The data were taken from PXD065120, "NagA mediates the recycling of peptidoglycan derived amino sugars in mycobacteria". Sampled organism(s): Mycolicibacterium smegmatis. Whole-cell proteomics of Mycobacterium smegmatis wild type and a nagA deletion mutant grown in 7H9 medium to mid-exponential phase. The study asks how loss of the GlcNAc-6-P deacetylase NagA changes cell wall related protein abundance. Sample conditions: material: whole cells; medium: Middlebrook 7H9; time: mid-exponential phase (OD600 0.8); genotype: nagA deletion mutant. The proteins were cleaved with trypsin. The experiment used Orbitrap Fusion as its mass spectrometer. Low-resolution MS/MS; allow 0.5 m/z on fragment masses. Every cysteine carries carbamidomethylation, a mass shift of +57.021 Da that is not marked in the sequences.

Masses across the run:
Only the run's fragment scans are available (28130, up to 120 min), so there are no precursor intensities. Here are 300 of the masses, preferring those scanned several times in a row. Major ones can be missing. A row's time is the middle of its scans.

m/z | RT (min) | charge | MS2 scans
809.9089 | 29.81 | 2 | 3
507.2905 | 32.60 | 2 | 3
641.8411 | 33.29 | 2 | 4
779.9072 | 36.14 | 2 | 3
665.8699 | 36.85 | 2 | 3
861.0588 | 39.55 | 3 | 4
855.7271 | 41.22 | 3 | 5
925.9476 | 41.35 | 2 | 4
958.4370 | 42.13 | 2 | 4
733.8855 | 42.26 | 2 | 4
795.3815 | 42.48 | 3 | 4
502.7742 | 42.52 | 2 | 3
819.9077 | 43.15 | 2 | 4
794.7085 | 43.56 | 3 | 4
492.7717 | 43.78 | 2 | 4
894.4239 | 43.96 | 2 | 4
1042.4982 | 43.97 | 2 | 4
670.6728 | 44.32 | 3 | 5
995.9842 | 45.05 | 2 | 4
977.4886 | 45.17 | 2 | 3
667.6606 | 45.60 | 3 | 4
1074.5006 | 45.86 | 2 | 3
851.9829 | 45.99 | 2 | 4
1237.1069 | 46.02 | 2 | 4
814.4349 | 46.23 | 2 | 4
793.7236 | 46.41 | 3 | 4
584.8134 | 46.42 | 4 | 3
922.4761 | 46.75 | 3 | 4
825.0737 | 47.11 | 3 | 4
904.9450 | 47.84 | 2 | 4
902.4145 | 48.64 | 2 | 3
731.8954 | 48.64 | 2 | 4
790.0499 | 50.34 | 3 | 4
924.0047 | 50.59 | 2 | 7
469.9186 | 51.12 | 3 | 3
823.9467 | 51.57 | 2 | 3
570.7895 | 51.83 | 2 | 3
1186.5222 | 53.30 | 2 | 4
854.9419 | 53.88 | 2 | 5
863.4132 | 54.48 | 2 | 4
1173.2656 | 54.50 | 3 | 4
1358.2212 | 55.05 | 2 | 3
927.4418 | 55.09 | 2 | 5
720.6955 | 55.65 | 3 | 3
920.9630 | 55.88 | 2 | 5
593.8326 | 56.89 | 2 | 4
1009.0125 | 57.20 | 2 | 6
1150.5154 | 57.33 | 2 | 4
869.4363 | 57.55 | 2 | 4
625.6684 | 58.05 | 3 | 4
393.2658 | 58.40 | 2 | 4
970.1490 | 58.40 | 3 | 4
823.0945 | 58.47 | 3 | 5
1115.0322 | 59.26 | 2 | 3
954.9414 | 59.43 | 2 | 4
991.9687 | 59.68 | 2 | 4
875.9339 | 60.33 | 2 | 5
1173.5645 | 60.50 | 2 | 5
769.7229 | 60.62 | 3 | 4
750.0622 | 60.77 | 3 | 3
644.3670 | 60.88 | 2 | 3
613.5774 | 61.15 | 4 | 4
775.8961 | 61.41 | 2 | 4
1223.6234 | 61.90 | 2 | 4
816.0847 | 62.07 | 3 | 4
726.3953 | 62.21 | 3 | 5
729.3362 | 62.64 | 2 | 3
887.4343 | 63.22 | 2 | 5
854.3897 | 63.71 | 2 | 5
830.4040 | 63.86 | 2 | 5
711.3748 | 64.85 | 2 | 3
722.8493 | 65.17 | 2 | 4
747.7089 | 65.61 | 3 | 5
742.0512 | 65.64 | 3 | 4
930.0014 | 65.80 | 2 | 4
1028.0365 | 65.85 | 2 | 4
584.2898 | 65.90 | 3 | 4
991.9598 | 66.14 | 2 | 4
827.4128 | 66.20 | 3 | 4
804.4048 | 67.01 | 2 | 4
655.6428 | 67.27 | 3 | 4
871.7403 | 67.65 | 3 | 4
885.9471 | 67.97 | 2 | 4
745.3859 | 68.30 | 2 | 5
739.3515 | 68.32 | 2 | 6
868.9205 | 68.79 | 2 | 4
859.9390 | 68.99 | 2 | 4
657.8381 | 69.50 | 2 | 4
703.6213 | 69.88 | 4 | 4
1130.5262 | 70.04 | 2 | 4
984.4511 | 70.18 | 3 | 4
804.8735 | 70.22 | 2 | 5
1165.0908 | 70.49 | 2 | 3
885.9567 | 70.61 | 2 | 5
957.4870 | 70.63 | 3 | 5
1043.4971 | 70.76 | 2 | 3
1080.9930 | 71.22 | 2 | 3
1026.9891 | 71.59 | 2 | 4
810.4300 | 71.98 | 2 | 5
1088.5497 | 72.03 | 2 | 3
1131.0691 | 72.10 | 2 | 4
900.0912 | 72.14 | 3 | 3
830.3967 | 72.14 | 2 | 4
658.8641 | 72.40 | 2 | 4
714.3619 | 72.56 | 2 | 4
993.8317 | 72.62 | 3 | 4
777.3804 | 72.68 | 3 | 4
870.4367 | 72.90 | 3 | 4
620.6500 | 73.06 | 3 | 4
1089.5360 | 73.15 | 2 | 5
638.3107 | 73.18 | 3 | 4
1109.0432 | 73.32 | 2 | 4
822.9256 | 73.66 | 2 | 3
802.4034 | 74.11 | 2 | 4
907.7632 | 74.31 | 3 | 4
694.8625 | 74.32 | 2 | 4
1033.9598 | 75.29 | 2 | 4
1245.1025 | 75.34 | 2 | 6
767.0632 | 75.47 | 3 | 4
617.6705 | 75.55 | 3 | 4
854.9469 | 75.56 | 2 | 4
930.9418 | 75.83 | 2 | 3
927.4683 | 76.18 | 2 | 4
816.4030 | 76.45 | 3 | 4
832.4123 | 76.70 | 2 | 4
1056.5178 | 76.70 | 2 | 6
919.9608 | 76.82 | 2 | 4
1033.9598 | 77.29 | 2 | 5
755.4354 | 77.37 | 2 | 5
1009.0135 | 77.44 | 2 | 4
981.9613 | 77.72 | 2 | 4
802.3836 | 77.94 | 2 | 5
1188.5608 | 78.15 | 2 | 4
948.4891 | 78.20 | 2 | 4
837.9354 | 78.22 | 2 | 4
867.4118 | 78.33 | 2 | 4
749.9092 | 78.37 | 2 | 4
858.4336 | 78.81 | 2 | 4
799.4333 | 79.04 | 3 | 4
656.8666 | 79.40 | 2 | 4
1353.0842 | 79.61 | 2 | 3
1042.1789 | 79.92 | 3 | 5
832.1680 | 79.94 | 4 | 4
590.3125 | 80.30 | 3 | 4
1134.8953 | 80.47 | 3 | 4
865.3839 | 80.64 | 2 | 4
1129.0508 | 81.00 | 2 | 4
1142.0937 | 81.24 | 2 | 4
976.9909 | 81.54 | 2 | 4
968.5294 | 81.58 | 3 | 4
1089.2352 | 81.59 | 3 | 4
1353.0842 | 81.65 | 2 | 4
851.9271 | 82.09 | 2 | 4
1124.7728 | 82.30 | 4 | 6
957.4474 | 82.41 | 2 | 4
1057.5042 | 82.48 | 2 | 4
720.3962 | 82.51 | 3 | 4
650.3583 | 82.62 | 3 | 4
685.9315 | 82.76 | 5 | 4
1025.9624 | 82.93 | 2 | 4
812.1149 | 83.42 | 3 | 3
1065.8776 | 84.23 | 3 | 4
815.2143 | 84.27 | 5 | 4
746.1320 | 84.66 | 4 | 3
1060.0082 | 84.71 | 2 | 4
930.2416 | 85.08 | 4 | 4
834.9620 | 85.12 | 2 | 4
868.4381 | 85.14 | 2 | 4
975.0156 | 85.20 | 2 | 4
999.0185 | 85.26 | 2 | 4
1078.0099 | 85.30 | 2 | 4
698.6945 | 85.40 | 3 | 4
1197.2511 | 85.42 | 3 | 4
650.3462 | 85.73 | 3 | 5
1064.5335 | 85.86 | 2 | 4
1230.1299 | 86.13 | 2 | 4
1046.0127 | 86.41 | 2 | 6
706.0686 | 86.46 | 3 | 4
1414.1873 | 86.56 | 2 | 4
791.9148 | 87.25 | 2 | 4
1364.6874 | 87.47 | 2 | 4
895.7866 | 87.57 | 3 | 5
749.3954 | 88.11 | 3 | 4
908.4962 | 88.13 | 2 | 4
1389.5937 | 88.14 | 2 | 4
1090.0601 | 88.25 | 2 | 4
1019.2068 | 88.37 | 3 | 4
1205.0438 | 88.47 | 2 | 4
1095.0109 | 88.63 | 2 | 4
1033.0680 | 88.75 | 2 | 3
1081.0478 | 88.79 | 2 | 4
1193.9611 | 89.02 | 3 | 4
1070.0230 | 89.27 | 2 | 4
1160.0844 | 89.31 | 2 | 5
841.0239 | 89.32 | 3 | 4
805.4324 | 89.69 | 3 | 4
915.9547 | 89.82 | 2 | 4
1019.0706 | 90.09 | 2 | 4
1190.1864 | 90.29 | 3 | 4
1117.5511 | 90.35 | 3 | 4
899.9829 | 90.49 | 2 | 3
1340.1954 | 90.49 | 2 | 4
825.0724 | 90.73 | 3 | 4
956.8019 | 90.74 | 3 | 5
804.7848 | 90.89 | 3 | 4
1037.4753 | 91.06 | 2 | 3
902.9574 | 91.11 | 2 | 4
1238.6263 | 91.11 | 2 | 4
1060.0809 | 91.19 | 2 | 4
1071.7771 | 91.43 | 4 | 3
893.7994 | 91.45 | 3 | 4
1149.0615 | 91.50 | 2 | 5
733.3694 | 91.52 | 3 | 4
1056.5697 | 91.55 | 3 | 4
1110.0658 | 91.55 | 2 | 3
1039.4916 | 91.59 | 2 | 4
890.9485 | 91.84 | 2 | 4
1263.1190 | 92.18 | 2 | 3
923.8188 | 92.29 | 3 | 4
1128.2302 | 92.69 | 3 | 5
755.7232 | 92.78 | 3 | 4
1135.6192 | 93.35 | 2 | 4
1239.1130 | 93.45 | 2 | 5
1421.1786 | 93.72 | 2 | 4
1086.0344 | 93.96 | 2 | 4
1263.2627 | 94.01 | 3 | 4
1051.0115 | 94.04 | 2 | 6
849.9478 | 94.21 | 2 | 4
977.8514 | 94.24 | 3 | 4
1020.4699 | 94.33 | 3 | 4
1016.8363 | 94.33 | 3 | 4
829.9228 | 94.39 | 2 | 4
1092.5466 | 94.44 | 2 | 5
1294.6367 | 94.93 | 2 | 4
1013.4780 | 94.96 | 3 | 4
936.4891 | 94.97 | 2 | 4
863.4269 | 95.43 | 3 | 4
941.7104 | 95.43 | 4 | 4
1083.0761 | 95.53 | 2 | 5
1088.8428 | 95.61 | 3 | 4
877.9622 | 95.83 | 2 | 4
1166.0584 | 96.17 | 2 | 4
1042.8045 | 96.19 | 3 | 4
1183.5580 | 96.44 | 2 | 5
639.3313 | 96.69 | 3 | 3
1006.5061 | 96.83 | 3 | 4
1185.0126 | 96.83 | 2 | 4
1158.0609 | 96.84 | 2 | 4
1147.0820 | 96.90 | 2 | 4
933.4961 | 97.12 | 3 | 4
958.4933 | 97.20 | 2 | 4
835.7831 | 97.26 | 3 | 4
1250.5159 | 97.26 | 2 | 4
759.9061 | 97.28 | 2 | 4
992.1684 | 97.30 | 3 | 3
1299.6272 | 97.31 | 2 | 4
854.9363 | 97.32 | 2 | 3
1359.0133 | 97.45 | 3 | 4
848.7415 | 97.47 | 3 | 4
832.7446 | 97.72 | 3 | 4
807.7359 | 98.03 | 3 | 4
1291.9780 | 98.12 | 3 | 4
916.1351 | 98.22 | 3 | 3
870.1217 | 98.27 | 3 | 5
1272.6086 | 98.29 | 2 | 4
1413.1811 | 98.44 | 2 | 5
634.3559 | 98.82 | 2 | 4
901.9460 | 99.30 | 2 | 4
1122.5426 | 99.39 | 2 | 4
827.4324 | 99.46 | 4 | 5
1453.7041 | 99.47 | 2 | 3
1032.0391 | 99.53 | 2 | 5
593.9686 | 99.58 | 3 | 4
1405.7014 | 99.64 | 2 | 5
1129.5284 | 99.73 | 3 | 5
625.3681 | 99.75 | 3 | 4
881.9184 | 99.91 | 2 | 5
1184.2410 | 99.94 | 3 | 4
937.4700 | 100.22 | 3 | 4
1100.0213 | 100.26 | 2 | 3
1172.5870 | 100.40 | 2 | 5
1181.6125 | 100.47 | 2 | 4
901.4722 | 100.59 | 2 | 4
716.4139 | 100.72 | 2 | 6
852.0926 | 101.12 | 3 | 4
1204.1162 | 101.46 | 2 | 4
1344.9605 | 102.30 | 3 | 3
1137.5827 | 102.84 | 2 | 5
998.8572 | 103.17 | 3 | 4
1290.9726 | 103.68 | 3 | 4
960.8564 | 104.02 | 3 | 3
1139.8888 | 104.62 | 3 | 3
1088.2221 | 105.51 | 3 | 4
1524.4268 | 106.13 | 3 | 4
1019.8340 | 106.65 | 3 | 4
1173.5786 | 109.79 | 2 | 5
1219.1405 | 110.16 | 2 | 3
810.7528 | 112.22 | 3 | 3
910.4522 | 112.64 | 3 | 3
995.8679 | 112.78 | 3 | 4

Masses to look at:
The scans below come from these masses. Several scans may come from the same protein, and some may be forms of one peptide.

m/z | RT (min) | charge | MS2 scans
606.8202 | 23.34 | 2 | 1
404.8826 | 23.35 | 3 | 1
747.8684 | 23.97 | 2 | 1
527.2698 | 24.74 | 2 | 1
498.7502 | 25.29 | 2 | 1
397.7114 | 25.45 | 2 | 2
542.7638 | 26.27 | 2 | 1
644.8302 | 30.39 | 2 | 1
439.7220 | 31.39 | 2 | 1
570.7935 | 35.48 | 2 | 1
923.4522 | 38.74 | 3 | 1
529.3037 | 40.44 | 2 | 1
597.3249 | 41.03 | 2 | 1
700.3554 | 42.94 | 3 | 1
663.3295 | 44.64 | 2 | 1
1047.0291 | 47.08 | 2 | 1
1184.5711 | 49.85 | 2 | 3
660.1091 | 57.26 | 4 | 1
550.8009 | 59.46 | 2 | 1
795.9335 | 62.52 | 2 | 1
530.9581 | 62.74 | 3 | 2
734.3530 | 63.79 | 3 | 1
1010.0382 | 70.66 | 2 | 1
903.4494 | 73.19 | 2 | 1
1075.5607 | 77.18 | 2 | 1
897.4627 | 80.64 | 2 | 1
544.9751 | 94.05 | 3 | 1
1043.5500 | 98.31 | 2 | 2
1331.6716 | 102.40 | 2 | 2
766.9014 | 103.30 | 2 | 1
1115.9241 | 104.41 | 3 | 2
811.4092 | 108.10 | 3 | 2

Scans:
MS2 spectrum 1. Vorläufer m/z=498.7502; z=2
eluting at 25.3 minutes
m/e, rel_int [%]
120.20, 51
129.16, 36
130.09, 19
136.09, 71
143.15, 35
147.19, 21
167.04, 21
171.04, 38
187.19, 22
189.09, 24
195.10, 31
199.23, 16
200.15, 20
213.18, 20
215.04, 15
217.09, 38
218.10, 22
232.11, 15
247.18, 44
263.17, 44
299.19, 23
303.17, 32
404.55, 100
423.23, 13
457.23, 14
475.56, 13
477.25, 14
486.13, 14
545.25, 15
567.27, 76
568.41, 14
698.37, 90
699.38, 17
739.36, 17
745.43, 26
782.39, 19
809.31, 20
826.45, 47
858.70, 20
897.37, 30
Marked peaks: 303.17 y(3) +GAR, 567.27 y(5) +YT, 698.37 y(6) +M, 826.45 y(7) +Q, 897.37 y(8) +A, 171.04 b(2) +VA, 299.19 b(3) +Q, 143.15 a(2), 136.09 imm(Y), 568.41 y(5) M+1, 699.38 y(6) M+1
Hits:
* VAQMYTGAR (prob. 98%)
From: Aminotransferase class III (MSMEI_0766, I7G2D5)

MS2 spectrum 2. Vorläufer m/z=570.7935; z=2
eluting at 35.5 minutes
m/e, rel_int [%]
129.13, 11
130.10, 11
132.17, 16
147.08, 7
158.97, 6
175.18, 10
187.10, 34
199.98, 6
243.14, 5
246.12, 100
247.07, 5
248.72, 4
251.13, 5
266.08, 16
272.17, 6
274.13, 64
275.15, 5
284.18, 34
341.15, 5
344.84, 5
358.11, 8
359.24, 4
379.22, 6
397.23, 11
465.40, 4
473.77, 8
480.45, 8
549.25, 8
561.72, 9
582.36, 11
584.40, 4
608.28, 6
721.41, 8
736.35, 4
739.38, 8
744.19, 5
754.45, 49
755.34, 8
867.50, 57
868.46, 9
Marked peaks: 147.08 y(1) +K, 284.18 y(2) +H, 397.23 y(3) +I, 582.36 y(5) +NA, 754.45 y(7) +GD, 867.50 y(8) +L, 274.13 b(2) +SW, 744.19 b(7), 129.13 y(1)-H2O, 266.08 y(2)-H2O, 379.22 y(3)-H2O, 736.35 y(7)-H2O, 246.12 a(2), 561.72 p-H2O++, 158.97 imm(W), 755.34 y(7) M+1, 868.46 y(8) M+1
Hits:
* SWLGDNAIHK (prob. 99%)
From: Succinyl-diaminopimelate desuccinylase (dapE, A0R2G4)

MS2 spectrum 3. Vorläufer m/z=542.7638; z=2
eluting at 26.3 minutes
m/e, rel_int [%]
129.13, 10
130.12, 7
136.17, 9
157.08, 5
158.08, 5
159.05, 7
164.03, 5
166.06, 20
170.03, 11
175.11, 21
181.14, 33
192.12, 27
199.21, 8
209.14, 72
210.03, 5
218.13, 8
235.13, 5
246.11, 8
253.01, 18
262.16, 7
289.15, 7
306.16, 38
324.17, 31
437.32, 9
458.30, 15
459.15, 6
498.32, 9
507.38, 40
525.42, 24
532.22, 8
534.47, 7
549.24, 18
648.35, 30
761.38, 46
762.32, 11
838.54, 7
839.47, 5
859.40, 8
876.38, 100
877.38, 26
Marked peaks: 175.11 y(1) +R, 306.16 y(2) +M, 549.24 y(4) +NE, 648.35 y(5) +V, 761.38 y(6) +L, 876.38 y(7) +D, 507.38 y(8)++ +H, 209.14 b(2) +AH, 324.17 b(3) +D, 437.32 b(4) +L, 157.08 y(1)-H2O, 158.08 y(1)-NH3, 289.15 y(2)-NH3, 532.22 y(4)-NH3, 859.40 y(7)-NH3, 498.32 y(8)-H2O++, 192.12 b(2)-NH3, 181.14 a(2), 877.38 y(7) M+1
Hits:
* AHDLVNEMR (prob. 99%)
From: Aminotransferase class III (MSMEI_0766, I7G2D5)

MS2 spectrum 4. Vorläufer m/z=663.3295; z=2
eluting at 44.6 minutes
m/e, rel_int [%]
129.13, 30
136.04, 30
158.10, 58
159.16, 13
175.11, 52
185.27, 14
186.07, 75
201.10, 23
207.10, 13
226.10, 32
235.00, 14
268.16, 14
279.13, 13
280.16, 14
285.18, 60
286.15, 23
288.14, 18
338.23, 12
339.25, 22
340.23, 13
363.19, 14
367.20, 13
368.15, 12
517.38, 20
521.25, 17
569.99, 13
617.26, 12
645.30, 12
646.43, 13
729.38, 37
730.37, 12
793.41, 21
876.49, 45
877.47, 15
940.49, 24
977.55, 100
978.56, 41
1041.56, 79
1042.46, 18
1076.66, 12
Marked peaks: 175.11 y(1) +R, 288.14 y(2) +L, 517.38 y(5) +SAA, 793.41 y(7) +EM(+15.99), 940.49 y(8) +F, 1041.56 y(9) +T, 521.25 y(9)++, 186.07 b(2) +NA, 285.18 b(3) +V, 646.43 y(6)-H2O, 268.16 b(3)-NH3, 645.30 b(6)-NH3, 158.10 a(2), 1042.46 y(9) M+1
Hits:
* NAVTFEM(+15.99)SAALR (prob. 99%)
From: Enoyl-CoA hydratase (MSMEG_4709, A0R1D1)

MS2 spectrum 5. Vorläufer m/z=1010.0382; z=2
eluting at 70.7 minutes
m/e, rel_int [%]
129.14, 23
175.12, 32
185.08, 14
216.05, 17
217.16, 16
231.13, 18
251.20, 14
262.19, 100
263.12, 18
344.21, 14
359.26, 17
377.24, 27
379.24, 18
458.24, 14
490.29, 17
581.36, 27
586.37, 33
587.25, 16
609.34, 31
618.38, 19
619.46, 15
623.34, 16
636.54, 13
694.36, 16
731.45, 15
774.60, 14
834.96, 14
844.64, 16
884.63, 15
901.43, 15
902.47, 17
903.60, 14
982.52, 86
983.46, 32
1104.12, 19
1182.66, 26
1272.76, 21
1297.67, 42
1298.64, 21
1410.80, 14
Marked peaks: 175.12 y(1) +R, 262.19 y(2) +S, 359.26 y(3) +P, 586.37 y(5) +NL, 982.52 y(9), 1182.66 y(11) +TV, 1297.67 y(12) +D, 1410.80 y(13) +I, 231.13 b(2) +VM, 344.21 b(3) +L, 609.34 b(6) +AGH, 581.36 a(6), 694.36 a(7), 774.60 y(14)++ or b(15)++, 587.25 y(5) M+1, 983.46 y(9) M+1, 1298.64 y(12) M+1
Hits:
* VMLAGHIDTVPIADNLPSR (prob. 99%)
From: Succinyl-diaminopimelate desuccinylase (dapE, A0R2G4)

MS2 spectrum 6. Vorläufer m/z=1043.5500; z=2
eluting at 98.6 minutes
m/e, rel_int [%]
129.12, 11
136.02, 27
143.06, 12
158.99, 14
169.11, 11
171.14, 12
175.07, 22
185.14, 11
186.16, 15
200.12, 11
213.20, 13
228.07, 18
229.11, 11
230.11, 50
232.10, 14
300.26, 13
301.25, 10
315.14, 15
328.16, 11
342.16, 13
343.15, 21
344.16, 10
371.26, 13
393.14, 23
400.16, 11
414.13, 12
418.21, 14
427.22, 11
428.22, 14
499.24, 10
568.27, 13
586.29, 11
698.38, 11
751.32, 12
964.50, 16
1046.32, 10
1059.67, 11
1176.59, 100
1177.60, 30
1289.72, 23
Marked peaks: 175.07 y(1) +R, 964.50 y(9), 1176.59 y(11) +PD, 1289.72 y(12) +I, 229.11 b(2) +ID, 343.15 b(4) +GG, 698.38 b(8), 418.21 y(3)-H2O, 315.14 a(4), 428.22 a(5), 499.24 a(6), 1177.60 y(11) M+1
Hits:
* IDGGIAGNVIPDAASVTVNFR (prob. 90%)
From: Succinyl-diaminopimelate desuccinylase (dapE, A0R2G4)

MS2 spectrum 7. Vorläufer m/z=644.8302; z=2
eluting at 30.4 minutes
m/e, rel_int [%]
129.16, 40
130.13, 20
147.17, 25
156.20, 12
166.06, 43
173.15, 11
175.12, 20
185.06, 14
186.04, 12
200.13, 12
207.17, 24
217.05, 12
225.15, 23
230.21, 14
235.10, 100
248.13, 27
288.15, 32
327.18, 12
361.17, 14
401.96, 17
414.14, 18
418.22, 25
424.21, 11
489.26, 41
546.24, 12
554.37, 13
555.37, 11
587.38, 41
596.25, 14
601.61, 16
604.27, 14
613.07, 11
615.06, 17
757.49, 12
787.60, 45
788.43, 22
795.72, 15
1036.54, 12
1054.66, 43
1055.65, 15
Marked peaks: 147.17 y(1) +K, 248.13 y(2) +T, 361.17 y(3) +L, 418.22 y(4) +G, 489.26 y(5) +A, 604.27 y(6) +D, 1054.66 y(10), 596.25 y(11)++ +H, 235.10 b(2) +PH, 129.16 y(1)-H2O, 230.21 y(2)-H2O, 1036.54 y(10)-H2O, 217.05 b(2)-H2O, 207.17 a(2), 1055.65 y(10) M+1
Hits:
* PHSSLYDAGLTK (prob. 99%)
From: Glyceraldehyde-3-phosphate dehydrogenase (gapA, A0QWW2)

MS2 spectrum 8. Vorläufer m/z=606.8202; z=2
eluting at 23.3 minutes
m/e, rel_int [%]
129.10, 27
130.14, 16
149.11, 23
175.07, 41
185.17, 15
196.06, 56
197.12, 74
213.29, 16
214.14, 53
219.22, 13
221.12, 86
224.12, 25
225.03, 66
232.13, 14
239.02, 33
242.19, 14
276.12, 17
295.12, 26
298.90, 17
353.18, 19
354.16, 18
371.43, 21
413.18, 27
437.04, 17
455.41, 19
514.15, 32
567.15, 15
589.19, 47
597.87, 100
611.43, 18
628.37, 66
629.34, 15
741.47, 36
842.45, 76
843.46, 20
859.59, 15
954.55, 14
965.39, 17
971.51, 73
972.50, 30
Marked peaks: 175.07 y(1) +R, 276.12 y(2) +T, 413.18 y(3) +H, 514.15 y(4) +T, 628.37 y(5) +N, 741.47 y(6) +L, 842.45 y(7) +T, 971.51 y(8) +E, 242.19 b(2) +QL, 954.55 y(8)-NH3, 224.12 b(2)-H2O, 225.03 b(2)-NH3, 353.18 b(3)-H2O, 455.41 b(4)-NH3, 214.14 a(2), 371.43 y(6)++ or b(3), 597.87 p-H2O++, 629.34 y(5) M+1, 843.46 y(7) M+1, 972.50 y(8) M+1
Hits:
* QLETLNTHTR (prob. 99%)
From: Aminotransferase class III (MSMEI_0766, I7G2D5)

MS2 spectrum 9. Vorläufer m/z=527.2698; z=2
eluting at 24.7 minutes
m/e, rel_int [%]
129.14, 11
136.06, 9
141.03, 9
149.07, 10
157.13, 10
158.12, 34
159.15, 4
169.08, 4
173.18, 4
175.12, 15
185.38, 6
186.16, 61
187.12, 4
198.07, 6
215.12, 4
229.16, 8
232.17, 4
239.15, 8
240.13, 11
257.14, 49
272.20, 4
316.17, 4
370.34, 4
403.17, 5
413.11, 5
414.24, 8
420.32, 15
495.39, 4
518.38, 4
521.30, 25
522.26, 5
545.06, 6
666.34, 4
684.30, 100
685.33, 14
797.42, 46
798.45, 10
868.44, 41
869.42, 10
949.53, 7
Marked peaks: 175.12 y(1) +R, 232.17 y(2) +G, 420.32 y(4) +ST, 521.30 y(5) +T, 684.30 y(6) +Y, 797.42 y(7) +I, 868.44 y(8) +A, 186.16 b(2) +NA, 257.14 b(3) +A, 370.34 b(4) +I, 157.13 y(1)-H2O, 215.12 y(2)-NH3, 316.17 y(3)-NH3, 403.17 y(4)-NH3, 666.34 y(6)-H2O, 169.08 b(2)-NH3, 239.15 b(3)-H2O, 240.13 b(3)-NH3, 158.12 a(2), 229.16 a(3), 518.38 p-H2O++, 136.06 imm(Y), 522.26 y(5) M+1, 685.33 y(6) M+1, 798.45 y(7) M+1, 869.42 y(8) M+1
Hits:
* NAAIYTSTGR (prob. 99%)
From: Queuine tRNA-ribosyltransferase (tgt, A0R5U3)

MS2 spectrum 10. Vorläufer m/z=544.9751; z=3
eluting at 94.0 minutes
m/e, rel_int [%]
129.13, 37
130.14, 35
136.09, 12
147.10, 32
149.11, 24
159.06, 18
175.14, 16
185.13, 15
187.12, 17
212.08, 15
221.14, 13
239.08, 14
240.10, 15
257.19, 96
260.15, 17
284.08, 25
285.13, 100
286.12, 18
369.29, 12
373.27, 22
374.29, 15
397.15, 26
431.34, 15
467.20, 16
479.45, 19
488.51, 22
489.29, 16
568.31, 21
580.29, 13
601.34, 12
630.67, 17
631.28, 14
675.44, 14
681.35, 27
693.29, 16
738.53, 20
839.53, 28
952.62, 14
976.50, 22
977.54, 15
Marked peaks: 147.10 y(1) +K, 260.15 y(2) +L, 373.27 y(3) +I, 187.12 y(3)++, 601.34 y(5) +LD, 738.53 y(6) +H, 839.53 y(7) +T, 952.62 y(8) +L, 285.13 b(2) +HF, 568.31 b(5) +PAD, 681.35 b(6) +L, 631.28 b(11)++, 129.13 y(1)-H2O, 257.19 a(2)
Hits:
* HFPADLLTHLDILK (prob. 99%)
From: PfkB (MSMEI_4529, I7FQH6)

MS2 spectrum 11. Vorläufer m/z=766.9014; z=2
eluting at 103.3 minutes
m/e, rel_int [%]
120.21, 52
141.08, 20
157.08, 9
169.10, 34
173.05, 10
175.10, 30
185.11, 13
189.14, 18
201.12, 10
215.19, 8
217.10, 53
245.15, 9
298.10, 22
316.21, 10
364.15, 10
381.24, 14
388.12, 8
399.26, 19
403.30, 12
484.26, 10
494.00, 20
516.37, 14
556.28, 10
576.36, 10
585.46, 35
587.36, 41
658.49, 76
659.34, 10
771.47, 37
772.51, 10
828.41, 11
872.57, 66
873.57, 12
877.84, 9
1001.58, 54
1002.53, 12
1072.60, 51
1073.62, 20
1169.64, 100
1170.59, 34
Marked peaks: 175.10 y(1) +R, 403.30 y(3) +VE, 516.37 y(4) +L, 587.36 y(5) +A, 658.49 y(6) +A, 771.47 y(7) +L, 872.57 y(8) +T, 1001.58 y(9) +E, 1072.60 y(10) +A, 1169.64 y(11) +P, 585.46 y(11)++, 217.10 b(2) +TD, 364.15 b(3) +F, 157.08 y(1)-H2O, 576.36 y(11)-H2O++, 189.14 a(2), 120.21 imm(F), 659.34 y(6) M+1, 772.51 y(7) M+1, 873.57 y(8) M+1, 1002.53 y(9) M+1, 1073.62 y(10) M+1, 1170.59 y(11) M+1
Hits:
* TDFPAETLAALVER (prob. 99%)
From: PfkB (MSMEI_4529, I7FQH6)

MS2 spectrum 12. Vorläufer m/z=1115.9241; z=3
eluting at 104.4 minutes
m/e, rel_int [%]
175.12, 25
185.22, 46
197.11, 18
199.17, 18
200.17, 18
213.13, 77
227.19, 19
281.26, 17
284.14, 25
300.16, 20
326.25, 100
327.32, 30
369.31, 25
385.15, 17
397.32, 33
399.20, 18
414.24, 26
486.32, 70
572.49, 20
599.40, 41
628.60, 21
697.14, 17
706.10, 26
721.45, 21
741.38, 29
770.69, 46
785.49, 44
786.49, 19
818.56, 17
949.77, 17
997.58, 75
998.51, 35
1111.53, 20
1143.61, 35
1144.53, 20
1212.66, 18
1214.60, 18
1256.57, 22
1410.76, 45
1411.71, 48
Marked peaks: 175.12 y(1) +R, 486.32 y(4) +PTI, 599.40 y(5) +L, 300.16 y(5)++, 785.49 y(6) +W, 997.58 y(8) +PD, 1111.53 y(9) +N, 1212.66 y(10) +T, 741.38 y(13)++ +APT, 213.13 b(2) +VL, 326.25 b(3) +L, 397.32 b(4) +A, 199.17 b(4)++, 770.69 b(15)++, 1214.60 b(24)-H2O++, 185.22 a(2), 369.31 a(4), 706.10 b(14)++ or y(12)++, 1410.76 y(12) or b(14), 786.49 y(6) M+1, 998.51 y(8) M+1
Hits:
* VLLAPDDGDKLTDGEILVAPTTNPDWLPTIR (prob. 90%)
From: Phosphoenolpyruvate synthase (MSMEG_3934, A0QZ84)

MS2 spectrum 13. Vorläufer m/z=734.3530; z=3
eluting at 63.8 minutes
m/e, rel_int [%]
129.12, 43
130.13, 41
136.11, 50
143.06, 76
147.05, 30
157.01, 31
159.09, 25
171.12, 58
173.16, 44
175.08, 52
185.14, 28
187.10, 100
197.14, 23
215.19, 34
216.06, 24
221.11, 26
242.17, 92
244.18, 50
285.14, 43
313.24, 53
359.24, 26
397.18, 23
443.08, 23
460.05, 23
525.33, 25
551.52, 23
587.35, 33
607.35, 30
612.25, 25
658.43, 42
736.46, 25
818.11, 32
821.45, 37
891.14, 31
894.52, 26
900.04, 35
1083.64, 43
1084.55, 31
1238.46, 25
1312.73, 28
Marked peaks: 175.08 y(1) +R, 736.46 y(6), 1312.73 y(11), 171.12 b(2) +GL, 242.17 b(3) +A, 157.01 y(1)-H2O, 143.06 a(2), 136.11 imm(Y)
Hits:
* GLAGGEQFEPVEHNPMIGYR (prob. 90%)
From: Phosphoenolpyruvate synthase (MSMEG_3934, A0QZ84)

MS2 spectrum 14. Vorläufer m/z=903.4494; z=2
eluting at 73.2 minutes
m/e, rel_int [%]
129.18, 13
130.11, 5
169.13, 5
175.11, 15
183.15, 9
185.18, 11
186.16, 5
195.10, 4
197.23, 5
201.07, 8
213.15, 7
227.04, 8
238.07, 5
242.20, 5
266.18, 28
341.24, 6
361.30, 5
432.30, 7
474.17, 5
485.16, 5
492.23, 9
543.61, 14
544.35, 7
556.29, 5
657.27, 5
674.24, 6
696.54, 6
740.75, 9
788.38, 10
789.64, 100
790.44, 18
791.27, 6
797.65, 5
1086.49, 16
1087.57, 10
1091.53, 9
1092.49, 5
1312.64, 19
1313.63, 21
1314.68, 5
Marked peaks: 175.11 y(1) +R, 474.17 y(4) +VAE, 674.24 y(6) +AE, 1086.49 y(10), 543.61 y(10)++, 1312.64 y(12) +PE, 740.75 y(14)++ +PA, 789.64 y(15)++ +P, 657.27 y(6)-NH3, 201.07 a(2), 1087.57 y(10) M+1
Hits:
* DLPPAPEPLSDAEVAER (prob. 90%)
From: ATP/GTP-binding integral membrane protein (MSMEG_2788, A0QW31)

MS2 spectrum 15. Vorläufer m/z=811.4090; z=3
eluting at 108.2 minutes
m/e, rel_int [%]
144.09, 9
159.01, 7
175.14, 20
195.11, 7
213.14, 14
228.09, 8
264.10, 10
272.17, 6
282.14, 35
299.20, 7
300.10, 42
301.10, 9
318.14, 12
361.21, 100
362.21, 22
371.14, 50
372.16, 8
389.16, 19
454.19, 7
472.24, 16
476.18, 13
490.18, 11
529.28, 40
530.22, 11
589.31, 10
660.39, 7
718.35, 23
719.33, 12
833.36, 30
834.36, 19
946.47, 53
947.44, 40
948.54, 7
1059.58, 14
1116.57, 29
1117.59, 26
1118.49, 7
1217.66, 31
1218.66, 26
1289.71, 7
Marked peaks: 1116.57 y(22)++, 472.24 b(4), 454.19 b(4)-H2O, 1059.58 y(11) or b(21)++
Hits:
* TVRDTAAMLDVISGGEPSGPYAPK (prob. 60%)
From: amidase (MSMEG_6673, A0R6U3), if the peptide is right

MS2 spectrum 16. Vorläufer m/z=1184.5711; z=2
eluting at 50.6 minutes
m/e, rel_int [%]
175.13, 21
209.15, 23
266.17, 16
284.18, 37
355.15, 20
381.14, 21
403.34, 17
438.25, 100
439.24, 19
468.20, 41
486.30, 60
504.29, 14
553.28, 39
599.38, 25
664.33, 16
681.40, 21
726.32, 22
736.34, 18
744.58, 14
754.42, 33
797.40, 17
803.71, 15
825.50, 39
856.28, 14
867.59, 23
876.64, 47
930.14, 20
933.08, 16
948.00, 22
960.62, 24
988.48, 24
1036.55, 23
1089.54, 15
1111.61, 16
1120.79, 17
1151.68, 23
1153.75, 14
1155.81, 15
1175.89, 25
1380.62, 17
Marked peaks: 284.18 y(2) +HK, 381.14 y(3) +P, 438.25 y(4) +G, 553.28 y(5) +D, 681.40 y(6) +Q, 1036.55 y(9) +QNL, 1151.68 y(10) +D, 1380.62 y(12) +TQ, 876.64 y(15)++ +HAY, 933.08 y(16)++ +I, 403.34 b(4), 504.29 b(5) +T, 754.42 b(7) +IH, 825.50 b(8) +A, 988.48 b(9) +Y, 1089.54 b(10) +T, 1111.61 b(20)++, 266.17 y(2)-H2O, 664.33 y(6)-NH3, 867.59 y(15)-H2O++, 486.30 b(5)-H2O, 599.38 b(6)-H2O, 736.34 b(7)-H2O, 726.32 a(7), 797.40 a(8), 1175.89 p-H2O++, 439.24 y(4) M+1
Hits:
* GLMTTIHAYTQDQNLQDGPHK (prob. 99%)
From: Glyceraldehyde-3-phosphate dehydrogenase (gapA, A0QWW2)

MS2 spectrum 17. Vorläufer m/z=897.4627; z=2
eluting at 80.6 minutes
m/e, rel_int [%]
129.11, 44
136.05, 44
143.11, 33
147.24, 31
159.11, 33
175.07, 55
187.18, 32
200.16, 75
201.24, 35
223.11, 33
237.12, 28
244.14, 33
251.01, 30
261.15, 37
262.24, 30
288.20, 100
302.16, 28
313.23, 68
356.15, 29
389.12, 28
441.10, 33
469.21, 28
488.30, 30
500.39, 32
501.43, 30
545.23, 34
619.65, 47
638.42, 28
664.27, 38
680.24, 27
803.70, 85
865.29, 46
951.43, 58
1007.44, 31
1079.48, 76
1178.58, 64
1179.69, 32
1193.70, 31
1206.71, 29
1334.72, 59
Marked peaks: 175.07 y(1) +R, 288.20 y(2) +L, 951.43 y(8), 1079.48 y(9) +Q, 1178.58 y(10) +V, 1334.72 y(12) +GV, 200.16 b(2) +QA, 313.23 b(3) +L, 136.05 imm(Y), 1179.69 y(10) M+1
Hits:
* QALFGVVQGAQYEDLR (prob. 99%)
From: Queuine tRNA-ribosyltransferase (tgt, A0R5U3)

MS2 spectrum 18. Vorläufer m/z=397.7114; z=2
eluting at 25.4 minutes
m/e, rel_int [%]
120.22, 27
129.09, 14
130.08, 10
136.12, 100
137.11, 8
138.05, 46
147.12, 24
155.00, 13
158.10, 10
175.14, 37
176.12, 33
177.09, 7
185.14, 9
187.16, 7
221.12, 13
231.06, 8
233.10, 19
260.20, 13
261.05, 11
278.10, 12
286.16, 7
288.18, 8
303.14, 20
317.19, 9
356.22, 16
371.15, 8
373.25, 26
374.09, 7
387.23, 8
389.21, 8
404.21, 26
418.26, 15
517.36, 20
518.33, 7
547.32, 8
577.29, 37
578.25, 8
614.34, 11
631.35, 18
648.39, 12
Marked peaks: 175.14 y(1) +R, 303.14 y(3) +GA, 404.21 y(4) +T, 517.36 y(5) +I, 631.35 y(6) +N, 278.10 b(2) +YN, 158.10 y(1)-NH3, 286.16 y(3)-NH3, 387.23 y(4)-NH3, 614.34 y(6)-NH3, 373.25 b(3)-H2O, 518.33 y(5) M+1
Hits:
* YNITGAR (prob. 99%)
From: Queuine tRNA-ribosyltransferase (tgt, A0R5U3)

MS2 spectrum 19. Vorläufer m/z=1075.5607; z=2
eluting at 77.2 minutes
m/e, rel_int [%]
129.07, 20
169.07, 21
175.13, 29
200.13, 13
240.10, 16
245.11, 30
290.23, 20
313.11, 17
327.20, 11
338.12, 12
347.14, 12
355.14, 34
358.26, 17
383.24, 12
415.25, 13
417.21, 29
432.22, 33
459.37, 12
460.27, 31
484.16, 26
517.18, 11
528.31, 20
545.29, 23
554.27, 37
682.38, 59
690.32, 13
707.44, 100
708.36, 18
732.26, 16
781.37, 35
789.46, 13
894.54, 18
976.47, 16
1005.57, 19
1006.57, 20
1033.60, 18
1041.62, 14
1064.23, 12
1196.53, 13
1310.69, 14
Marked peaks: 175.13 y(1) +R, 383.24 y(3) +AH, 707.44 y(6) +PNL, 976.47 y(9) +PGD, 1033.60 y(10) +G, 1196.53 y(11) +Y, 1310.69 y(12) +N, 789.46 y(15)++ +PAV, 290.23 b(3) +FAA, 460.27 b(5) +LG, 690.32 y(6)-NH3, 432.22 a(5), 545.29 a(6), 708.36 y(6) M+1
Hits:
* FAALGIPAVNYGPGDPNLAHR (prob. 99%)
From: Succinyl-diaminopimelate desuccinylase (dapE, A0R2G4)

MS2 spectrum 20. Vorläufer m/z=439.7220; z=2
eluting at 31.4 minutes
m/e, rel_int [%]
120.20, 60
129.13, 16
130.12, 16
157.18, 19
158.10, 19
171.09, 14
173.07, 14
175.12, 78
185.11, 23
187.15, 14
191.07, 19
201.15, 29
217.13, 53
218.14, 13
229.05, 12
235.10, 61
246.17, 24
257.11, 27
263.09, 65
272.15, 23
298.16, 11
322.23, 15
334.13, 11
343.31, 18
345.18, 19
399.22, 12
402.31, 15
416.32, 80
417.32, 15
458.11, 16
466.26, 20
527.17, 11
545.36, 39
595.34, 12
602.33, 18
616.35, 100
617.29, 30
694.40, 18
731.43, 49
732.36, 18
Marked peaks: 175.12 y(1) +R, 345.18 y(3) +AV, 416.32 y(4) +A, 545.36 y(5) +E, 616.35 y(6) +A, 731.43 y(7) +D, 263.09 b(2) +FD, 334.13 b(3) +A, 157.18 y(1)-H2O, 158.10 y(1)-NH3, 399.22 y(4)-NH3, 235.10 a(2), 417.32 y(4) M+1, 617.29 y(6) M+1, 732.36 y(7) M+1
Hits:
* FDAEAAVR (prob. 99%)
From: Enoyl-CoA hydratase (MSMEG_4709, A0R1D1)

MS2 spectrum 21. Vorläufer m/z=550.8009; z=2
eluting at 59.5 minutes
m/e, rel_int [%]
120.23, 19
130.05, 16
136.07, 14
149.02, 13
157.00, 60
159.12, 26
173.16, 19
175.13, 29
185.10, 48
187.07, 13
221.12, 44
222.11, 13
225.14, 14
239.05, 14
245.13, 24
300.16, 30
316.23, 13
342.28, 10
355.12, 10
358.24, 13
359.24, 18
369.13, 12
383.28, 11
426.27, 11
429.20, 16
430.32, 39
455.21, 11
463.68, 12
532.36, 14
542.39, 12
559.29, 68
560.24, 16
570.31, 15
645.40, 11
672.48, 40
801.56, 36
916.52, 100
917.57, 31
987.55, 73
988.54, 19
Marked peaks: 175.13 y(1) +R, 359.24 y(3) +AL, 430.32 y(4) +A, 559.29 y(5) +E, 672.48 y(6) +I, 801.56 y(7) +E, 916.52 y(8) +D, 987.55 y(9) +A, 185.10 b(2) +IA, 300.16 b(3) +D, 429.20 b(4) +E, 342.28 y(3)-NH3, 157.00 a(2) or y(1)-H2O, 560.24 y(5) M+1, 917.57 y(8) M+1, 988.54 y(9) M+1
Hits:
* IADEIEAALR (prob. 99%)
From: Succinyl-diaminopimelate desuccinylase (dapE, A0R2G4)

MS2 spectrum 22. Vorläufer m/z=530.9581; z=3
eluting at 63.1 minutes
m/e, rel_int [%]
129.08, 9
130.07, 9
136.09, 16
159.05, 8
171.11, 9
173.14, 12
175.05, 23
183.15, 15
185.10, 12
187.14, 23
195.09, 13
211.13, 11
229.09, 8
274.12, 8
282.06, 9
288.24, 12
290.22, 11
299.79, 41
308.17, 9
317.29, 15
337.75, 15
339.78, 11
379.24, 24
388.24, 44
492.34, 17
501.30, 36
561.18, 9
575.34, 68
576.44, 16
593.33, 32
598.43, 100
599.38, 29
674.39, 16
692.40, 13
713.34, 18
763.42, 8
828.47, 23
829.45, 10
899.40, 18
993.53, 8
Marked peaks: 175.05 y(1) +R, 317.29 y(3) +AA, 388.24 y(4) +A, 501.30 y(5) +L, 598.43 y(6) +P, 299.79 y(6)++, 713.34 y(7) +D, 828.47 y(8) +D, 899.40 y(9) +A, 195.09 b(2) +HG, 308.17 b(3) +L, 379.24 b(4) +A, 492.34 b(5) +L, 593.33 b(6) +T, 692.40 b(7) +V, 763.42 b(8) +A, 993.53 b(10) +DD, 229.09 y(2)-NH3, 290.22 b(3)-H2O, 575.34 b(6)-H2O, 674.39 b(7)-H2O, 576.44 b(6)-H2O M+1, 599.38 y(6) M+1, 829.45 y(8) M+1
Hits:
* HGLALTVADDPLAAAR (prob. 99%)
From: Enoyl-CoA hydratase (MSMEG_4709, A0R1D1)

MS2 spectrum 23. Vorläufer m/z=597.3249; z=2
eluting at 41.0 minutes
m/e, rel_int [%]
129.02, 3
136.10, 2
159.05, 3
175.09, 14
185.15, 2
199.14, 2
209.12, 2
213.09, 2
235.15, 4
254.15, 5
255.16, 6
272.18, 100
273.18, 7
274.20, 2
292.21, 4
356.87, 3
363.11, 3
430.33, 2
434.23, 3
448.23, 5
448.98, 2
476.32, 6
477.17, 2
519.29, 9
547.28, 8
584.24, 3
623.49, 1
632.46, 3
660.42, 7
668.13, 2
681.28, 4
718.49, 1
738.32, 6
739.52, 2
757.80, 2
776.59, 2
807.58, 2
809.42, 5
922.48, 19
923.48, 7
Marked peaks: 175.09 y(1) +R, 272.18 y(2) +P, 185.15 b(2) +IA, 476.32 b(5) +GPH, 547.28 b(6) +A, 660.42 b(7) +L, 807.58 b(8) +F, 922.48 b(9) +D, 254.15 y(2)-H2O, 255.16 y(2)-NH3, 448.23 a(5), 519.29 a(6), 632.46 a(7), 477.17 b(5) M+1, 923.48 b(9) M+1
Hits:
* IAGPHALFDPR (prob. 99%)
From: Enoyl-CoA hydratase (MSMEG_4709, A0R1D1)

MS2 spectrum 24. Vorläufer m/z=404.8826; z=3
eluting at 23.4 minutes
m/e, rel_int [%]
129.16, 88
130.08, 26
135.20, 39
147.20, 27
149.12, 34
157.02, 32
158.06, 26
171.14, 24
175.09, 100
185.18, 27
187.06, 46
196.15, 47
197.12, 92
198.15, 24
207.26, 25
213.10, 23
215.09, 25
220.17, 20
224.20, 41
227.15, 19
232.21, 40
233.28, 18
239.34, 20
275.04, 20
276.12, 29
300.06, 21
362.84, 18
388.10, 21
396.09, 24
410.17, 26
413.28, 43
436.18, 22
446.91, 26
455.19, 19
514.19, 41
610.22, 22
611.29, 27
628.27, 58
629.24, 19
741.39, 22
The same neutral mass as scan 8, in a different charge state and at about the same time. Recurring here: scan 8's y(1), y(2), y(3), y(4), y(5) and y(6).
Marked peaks: 175.09 y(1) +R, 276.12 y(2) +T, 413.28 y(3) +H, 207.26 y(3)++, 514.19 y(4) +T, 628.27 y(5) +N, 741.39 y(6) +L, 157.02 y(1)-H2O, 611.29 y(5)-NH3, 455.19 b(4)-NH3, 629.24 y(5) M+1
Hits:
* QLETLNTHTR (prob. 99%)
From: Aminotransferase class III (MSMEI_0766, I7G2D5)

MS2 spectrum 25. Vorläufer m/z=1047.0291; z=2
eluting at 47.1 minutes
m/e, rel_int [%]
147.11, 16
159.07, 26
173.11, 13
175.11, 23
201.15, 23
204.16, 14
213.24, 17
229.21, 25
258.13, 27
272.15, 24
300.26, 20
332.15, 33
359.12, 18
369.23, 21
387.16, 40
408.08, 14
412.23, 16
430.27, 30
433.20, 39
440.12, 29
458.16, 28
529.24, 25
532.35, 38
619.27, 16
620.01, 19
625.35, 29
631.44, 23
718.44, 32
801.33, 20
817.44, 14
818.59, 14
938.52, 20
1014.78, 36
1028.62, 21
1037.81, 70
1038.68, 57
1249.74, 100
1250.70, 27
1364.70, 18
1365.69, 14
Marked peaks: 147.11 y(1) +K, 204.16 y(2) +G, 332.15 y(4) +GA, 433.20 y(5) +T, 532.35 y(6) +V, 631.44 y(7) +V, 801.33 y(9) +AV, 938.52 y(10) +H, 1249.74 y(13) +PDV, 625.35 y(13)++, 1364.70 y(14) +D, 718.44 y(15)++ +A, 818.59 y(17)++ +AE, 159.07 b(2) +SA, 258.13 b(3) +V, 387.16 b(4) +E, 458.16 b(5) +A, 529.24 b(6) +A, 369.23 b(4)-H2O, 440.12 b(5)-H2O, 359.12 a(4), 430.27 a(5), 1037.81 p-H2O++, 1250.70 y(13) M+1, 1365.69 y(14) M+1
Hits:
* SAVEAAEADPDVHAVVVTGAGK (prob. 99%)
From: Enoyl-CoA hydratase (MSMEG_4709, A0R1D1)

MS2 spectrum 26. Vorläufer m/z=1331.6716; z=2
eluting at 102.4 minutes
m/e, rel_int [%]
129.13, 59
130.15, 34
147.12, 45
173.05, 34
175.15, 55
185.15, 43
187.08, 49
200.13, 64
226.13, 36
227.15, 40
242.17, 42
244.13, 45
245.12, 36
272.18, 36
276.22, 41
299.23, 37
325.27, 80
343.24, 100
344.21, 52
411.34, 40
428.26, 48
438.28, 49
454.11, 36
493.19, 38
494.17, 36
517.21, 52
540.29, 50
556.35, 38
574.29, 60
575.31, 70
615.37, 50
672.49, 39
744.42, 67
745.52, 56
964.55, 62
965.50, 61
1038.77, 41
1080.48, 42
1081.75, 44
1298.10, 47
Marked peaks: 147.12 y(1) +K, 276.22 y(2) +E, 517.21 y(5) +GAL, 574.29 y(6) +G, 744.42 y(8) +GI, 964.55 y(10) +GY, 242.17 b(3) +GLA, 343.24 b(4) +T, 129.13 y(1)-H2O, 325.27 b(4)-H2O, 438.28 b(5)-H2O, 428.26 a(5)
Hits:
* GLATIGEQAGPAEGLAFDGYGIGGALEK (prob. 90%)
From: Queuine tRNA-ribosyltransferase (tgt, A0R5U3)

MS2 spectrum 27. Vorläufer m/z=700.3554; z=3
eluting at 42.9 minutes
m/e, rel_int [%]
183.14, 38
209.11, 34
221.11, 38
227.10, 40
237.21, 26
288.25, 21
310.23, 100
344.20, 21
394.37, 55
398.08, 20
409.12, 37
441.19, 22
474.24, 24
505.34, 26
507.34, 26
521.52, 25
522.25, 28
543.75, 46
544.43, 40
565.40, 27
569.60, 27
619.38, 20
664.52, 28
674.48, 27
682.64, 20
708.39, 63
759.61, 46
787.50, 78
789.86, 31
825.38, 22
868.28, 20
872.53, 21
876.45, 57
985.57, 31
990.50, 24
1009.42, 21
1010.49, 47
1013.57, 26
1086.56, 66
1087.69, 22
Compared with scan 14, this peptide measures about 293.16 Da heavier. The peaks in common include that scan's y(4), y(6), y(10), y(10)++ and y(15)++.
Marked peaks: 474.24 y(4), 674.48 y(6) +AE, 876.45 y(8) +SD, 1086.56 y(10) +PL, 543.75 y(10)++, 789.86 y(15)++, 409.12 b(3) +HRD, 522.25 b(4) +L, 619.38 b(5) +P, 310.23 b(5)++, 787.50 b(7) +PA, 394.37 b(7)++, 1013.57 b(9) +PE, 507.34 b(9)++, 505.34 b(4)-NH3, 1087.69 y(10) M+1
Hits:
* HRDLPPAPEPLSDAEVAER (prob. 99%)
From: ATP/GTP-binding integral membrane protein (MSMEG_2788, A0QW31)

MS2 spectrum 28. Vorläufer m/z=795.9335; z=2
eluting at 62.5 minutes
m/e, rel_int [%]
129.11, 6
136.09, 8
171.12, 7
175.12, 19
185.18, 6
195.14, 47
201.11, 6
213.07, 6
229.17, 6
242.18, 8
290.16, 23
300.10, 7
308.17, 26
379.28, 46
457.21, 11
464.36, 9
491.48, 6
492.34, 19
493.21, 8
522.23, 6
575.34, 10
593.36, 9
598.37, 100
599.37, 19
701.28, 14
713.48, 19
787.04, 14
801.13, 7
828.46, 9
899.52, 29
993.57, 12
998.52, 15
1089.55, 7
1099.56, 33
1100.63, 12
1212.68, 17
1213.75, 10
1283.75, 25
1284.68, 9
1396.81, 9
Same neutral mass as scan 22, in a different charge state. Shared peaks include scan 22's b(5), b(6), b(10), y(1), y(6), y(7), y(8) and y(9).
Marked peaks: 175.12 y(1) +R, 598.37 y(6), 713.48 y(7) +D, 828.46 y(8) +D, 899.52 y(9) +A, 998.52 y(10) +V, 1099.56 y(11) +T, 1212.68 y(12) +L, 1283.75 y(13) +A, 1396.81 y(14) +L, 195.14 b(2) +HG, 308.17 b(3) +L, 379.28 b(4) +A, 492.34 b(5) +L, 593.36 b(6) +T, 993.57 b(10), 229.17 y(2)-NH3, 300.10 y(3)-NH3, 290.16 b(3)-H2O, 575.34 b(6)-H2O, 464.36 a(5), 787.04 p-H2O++, 493.21 b(5) M+1, 599.37 y(6) M+1, 1100.63 y(11) M+1, 1213.75 y(12) M+1, 1284.68 y(13) M+1
Hits:
* HGLALTVADDPLAAAR (prob. 99%)
From: Enoyl-CoA hydratase (MSMEG_4709, A0R1D1)

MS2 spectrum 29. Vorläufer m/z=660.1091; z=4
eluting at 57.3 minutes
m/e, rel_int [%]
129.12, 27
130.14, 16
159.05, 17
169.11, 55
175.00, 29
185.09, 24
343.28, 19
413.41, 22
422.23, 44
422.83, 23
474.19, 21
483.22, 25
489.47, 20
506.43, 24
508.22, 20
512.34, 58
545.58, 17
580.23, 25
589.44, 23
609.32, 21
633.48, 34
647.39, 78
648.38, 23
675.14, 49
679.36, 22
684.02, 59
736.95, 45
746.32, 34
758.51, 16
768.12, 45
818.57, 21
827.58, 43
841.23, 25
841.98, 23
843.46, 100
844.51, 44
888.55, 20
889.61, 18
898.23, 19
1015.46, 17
Marked peaks: 489.47 y(5), 647.39 y(7) +GT, 746.32 y(8) +V, 580.23 y(17)+++, 609.32 b(6), 1015.46 b(10), 633.48 b(12)++ +IH, 684.02 b(13)++ +T, 768.12 b(15)++ +PA, 512.34 b(15)+++, 343.28 a(4), 129.12 a(2) or y(1)-H2O, 422.23 b(8)++ or y(9)++, 508.22 b(5) or b(10)++, 843.46 y(9) or b(8), 898.23 y(18)++ or b(17)++, 648.38 y(7) M+1
Hits:
* VGTIHTPHGDIHTPAFIPVGTAATVK (prob. 99%)
From: Queuine tRNA-ribosyltransferase (tgt, A0R5U3)

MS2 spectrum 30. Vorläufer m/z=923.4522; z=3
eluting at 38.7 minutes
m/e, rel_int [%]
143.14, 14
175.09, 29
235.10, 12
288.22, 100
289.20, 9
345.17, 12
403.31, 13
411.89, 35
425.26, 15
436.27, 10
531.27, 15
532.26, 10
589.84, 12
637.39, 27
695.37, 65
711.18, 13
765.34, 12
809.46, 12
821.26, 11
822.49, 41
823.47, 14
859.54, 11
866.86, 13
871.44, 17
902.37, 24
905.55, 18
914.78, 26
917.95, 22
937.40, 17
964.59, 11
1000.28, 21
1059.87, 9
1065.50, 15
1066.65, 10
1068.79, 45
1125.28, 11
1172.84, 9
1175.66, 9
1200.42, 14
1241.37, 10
Marked peaks: 175.09 y(1) +R, 288.22 y(2) +L, 403.31 y(3) +D, 531.27 y(4) +K, 765.34 y(6) +PH, 822.49 y(7) +G, 411.89 y(7)++, 937.40 y(8) +D, 1065.50 y(9) +Q, 589.84 y(10)++ +L, 711.18 y(12)++ +QN, 964.59 y(16)++, 1000.28 y(17)++ +A, 1068.79 y(18)++ +H, 1125.28 y(19)++ +I, 1175.66 y(20)++ +T, 866.86 y(22)+++ +M(+15.99)T, 1241.37 b(22)++, 143.14 a(2), 823.47 y(7) M+1, 1066.65 y(9) M+1
Hits:
* GLM(+15.99)TTIHAYTQDQNLQDGPHKDLR (prob. 99%)
From: Glyceraldehyde-3-phosphate dehydrogenase (gapA, A0QWW2)

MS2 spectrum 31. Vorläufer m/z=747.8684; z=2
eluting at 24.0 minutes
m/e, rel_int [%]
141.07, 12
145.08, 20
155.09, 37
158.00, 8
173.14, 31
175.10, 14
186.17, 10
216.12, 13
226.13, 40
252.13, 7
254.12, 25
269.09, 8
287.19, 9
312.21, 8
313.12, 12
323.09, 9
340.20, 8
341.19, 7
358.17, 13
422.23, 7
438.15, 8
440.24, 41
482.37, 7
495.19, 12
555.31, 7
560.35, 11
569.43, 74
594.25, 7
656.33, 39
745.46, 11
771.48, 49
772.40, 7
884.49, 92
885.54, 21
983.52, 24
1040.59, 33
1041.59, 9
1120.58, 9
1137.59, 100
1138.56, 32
Marked peaks: 175.10 y(1) +R, 312.21 y(2) +H, 440.24 y(3) +Q, 555.31 y(4) +D, 656.33 y(5) +T, 771.48 y(6) +D, 884.49 y(7) +I, 983.52 y(8) +V, 1040.59 y(9) +G, 1137.59 y(10) +P, 569.43 y(10)++, 173.14 b(2) +AT, 358.17 b(4) +AN, 158.00 y(1)-NH3, 422.23 y(3)-H2O, 1120.58 y(10)-NH3, 560.35 y(10)-H2O++, 155.09 b(2)-H2O, 226.13 b(3)-H2O, 340.20 b(4)-H2O, 438.15 b(5)-NH3, 495.19 b(6)-NH3, 594.25 b(7)-NH3, 145.08 a(2), 216.12 a(3), 772.40 y(6) M+1, 885.54 y(7) M+1, 1041.59 y(9) M+1, 1138.56 y(10) M+1
Hits:
* ATANPGVIDTDQHR (prob. 99%)
From: Enoyl-CoA hydratase (MSMEG_4709, A0R1D1)

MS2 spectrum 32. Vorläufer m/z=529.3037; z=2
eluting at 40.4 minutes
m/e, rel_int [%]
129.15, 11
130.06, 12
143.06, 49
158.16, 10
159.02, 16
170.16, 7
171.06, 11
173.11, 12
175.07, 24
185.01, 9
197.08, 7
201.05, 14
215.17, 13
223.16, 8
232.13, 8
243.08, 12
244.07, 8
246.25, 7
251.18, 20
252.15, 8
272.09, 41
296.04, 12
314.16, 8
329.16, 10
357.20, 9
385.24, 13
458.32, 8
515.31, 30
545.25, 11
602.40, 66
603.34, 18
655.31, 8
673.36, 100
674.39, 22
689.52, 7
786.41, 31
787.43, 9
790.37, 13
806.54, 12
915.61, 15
Marked peaks: 175.07 y(1) +R, 246.25 y(2) +A, 458.32 y(4) +LV, 515.31 y(5) +G, 602.40 y(6) +S, 673.36 y(7) +A, 786.41 y(8) +L, 915.61 y(9) +E, 143.06 b(2) +AA, 272.09 b(3) +E, 385.24 b(4) +L, 158.16 y(1)-NH3, 655.31 y(7)-H2O, 357.20 a(4), 603.34 y(6) M+1, 674.39 y(7) M+1, 787.43 y(8) M+1
Hits:
* AAELASGLVAR (prob. 99%)
From: PfkB (MSMEI_4529, I7FQH6)

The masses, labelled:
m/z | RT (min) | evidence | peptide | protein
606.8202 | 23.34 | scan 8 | QLETLNTHTR | Aminotransferase class III (I7G2D5)
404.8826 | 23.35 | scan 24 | QLETLNTHTR | Aminotransferase class III (I7G2D5)
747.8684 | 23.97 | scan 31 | ATANPGVIDTDQHR | Enoyl-CoA hydratase (A0R1D1)
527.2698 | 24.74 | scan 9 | NAAIYTSTGR | tgt
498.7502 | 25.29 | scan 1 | VAQMYTGAR | Aminotransferase class III (I7G2D5)
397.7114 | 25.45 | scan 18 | YNITGAR | tgt
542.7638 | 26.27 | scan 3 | AHDLVNEMR | Aminotransferase class III (I7G2D5)
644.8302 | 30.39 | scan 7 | PHSSLYDAGLTK | gapA
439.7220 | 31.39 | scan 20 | FDAEAAVR | Enoyl-CoA hydratase (A0R1D1)
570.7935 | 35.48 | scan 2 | SWLGDNAIHK | dapE
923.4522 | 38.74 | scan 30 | GLM(+15.99)TTIHAYTQDQNLQDGPHKDLR | gapA
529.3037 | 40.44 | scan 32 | AAELASGLVAR | PfkB (I7FQH6)
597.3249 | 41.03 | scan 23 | IAGPHALFDPR | Enoyl-CoA hydratase (A0R1D1)
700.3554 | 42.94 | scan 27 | HRDLPPAPEPLSDAEVAER | ATP/GTP-binding integral membrane protein (A0QW31)
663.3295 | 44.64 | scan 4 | NAVTFEM(+15.99)SAALR | Enoyl-CoA hydratase (A0R1D1)
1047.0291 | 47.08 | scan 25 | SAVEAAEADPDVHAVVVTGAGK | Enoyl-CoA hydratase (A0R1D1)
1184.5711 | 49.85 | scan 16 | GLMTTIHAYTQDQNLQDGPHK | gapA
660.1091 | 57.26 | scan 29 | VGTIHTPHGDIHTPAFIPVGTAATVK | tgt
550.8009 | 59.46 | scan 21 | IADEIEAALR | dapE
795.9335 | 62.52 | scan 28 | HGLALTVADDPLAAAR | Enoyl-CoA hydratase (A0R1D1)
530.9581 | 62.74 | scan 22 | HGLALTVADDPLAAAR | Enoyl-CoA hydratase (A0R1D1)
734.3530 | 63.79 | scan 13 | GLAGGEQFEPVEHNPMIGYR | Phosphoenolpyruvate synthase (A0QZ84)
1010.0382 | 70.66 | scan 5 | VMLAGHIDTVPIADNLPSR | dapE
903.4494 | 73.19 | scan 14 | DLPPAPEPLSDAEVAER | ATP/GTP-binding integral membrane protein (A0QW31)
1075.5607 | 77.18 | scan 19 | FAALGIPAVNYGPGDPNLAHR | dapE
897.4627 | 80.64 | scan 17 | QALFGVVQGAQYEDLR | tgt
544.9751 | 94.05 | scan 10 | HFPADLLTHLDILK | PfkB (I7FQH6)
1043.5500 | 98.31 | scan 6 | IDGGIAGNVIPDAASVTVNFR | dapE
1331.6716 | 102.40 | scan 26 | GLATIGEQAGPAEGLAFDGYGIGGALEK | tgt
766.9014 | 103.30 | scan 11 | TDFPAETLAALVER | PfkB (I7FQH6)
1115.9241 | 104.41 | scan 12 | VLLAPDDGDKLTDGEILVAPTTNPDWLPTIR | Phosphoenolpyruvate synthase (A0QZ84)
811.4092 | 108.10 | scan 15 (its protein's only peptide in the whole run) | TVRDTAAMLDVISGGEPSGPYAPK (uncertain) | amidase (A0R6U3), if the peptide is right (rests on one peptide)

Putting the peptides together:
- Scans 1, 3, 8 and 24: 3 peptides of Aminotransferase class III (MSMEI_0766, I7G2D5). These scans cover residues 87-96, 136-144 and 388-396 of its 440 residues.
- Scans 2, 5, 6, 19 and 21: 5 peptides of Succinyl-diaminopimelate desuccinylase (dapE, A0R2G4). These scans cover residues 29-38, 65-83, 185-194, 226-246 and 312-332 of its 355 residues.
- Scans 4, 20, 22, 23, 25, 28 and 31: 6 peptides of Enoyl-CoA hydratase (MSMEG_4709, A0R1D1). These scans cover residues 25-58, 117-127, 162-185 and 208-221 of its 249 residues.
- Scans 7, 16 and 30: 3 peptides of Glyceraldehyde-3-phosphate dehydrogenase (gapA, A0QWW2). These scans cover residues 180-203 and 296-307 of its 340 residues.
- Scans 9, 17, 18, 26 and 29: 5 peptides of Queuine tRNA-ribosyltransferase (tgt, A0R5U3). These scans cover residues 19-44, 216-231, 237-264 and 317-333 of its 414 residues.
- Scans 10, 11 and 32: 3 peptides of PfkB (MSMEI_4529, I7FQH6). These scans cover residues 167-180, 205-218 and 300-310 of its 324 residues.
- Scans 12 and 13: 2 peptides of Phosphoenolpyruvate synthase (MSMEG_3934, A0QZ84). These scans cover residues 352-382 and 551-570 of its 772 residues.
- Scans 14 and 27: 2 peptides of ATP/GTP-binding integral membrane protein (MSMEG_2788, A0QW31). These scans cover residues 217-235 of its 345 residues.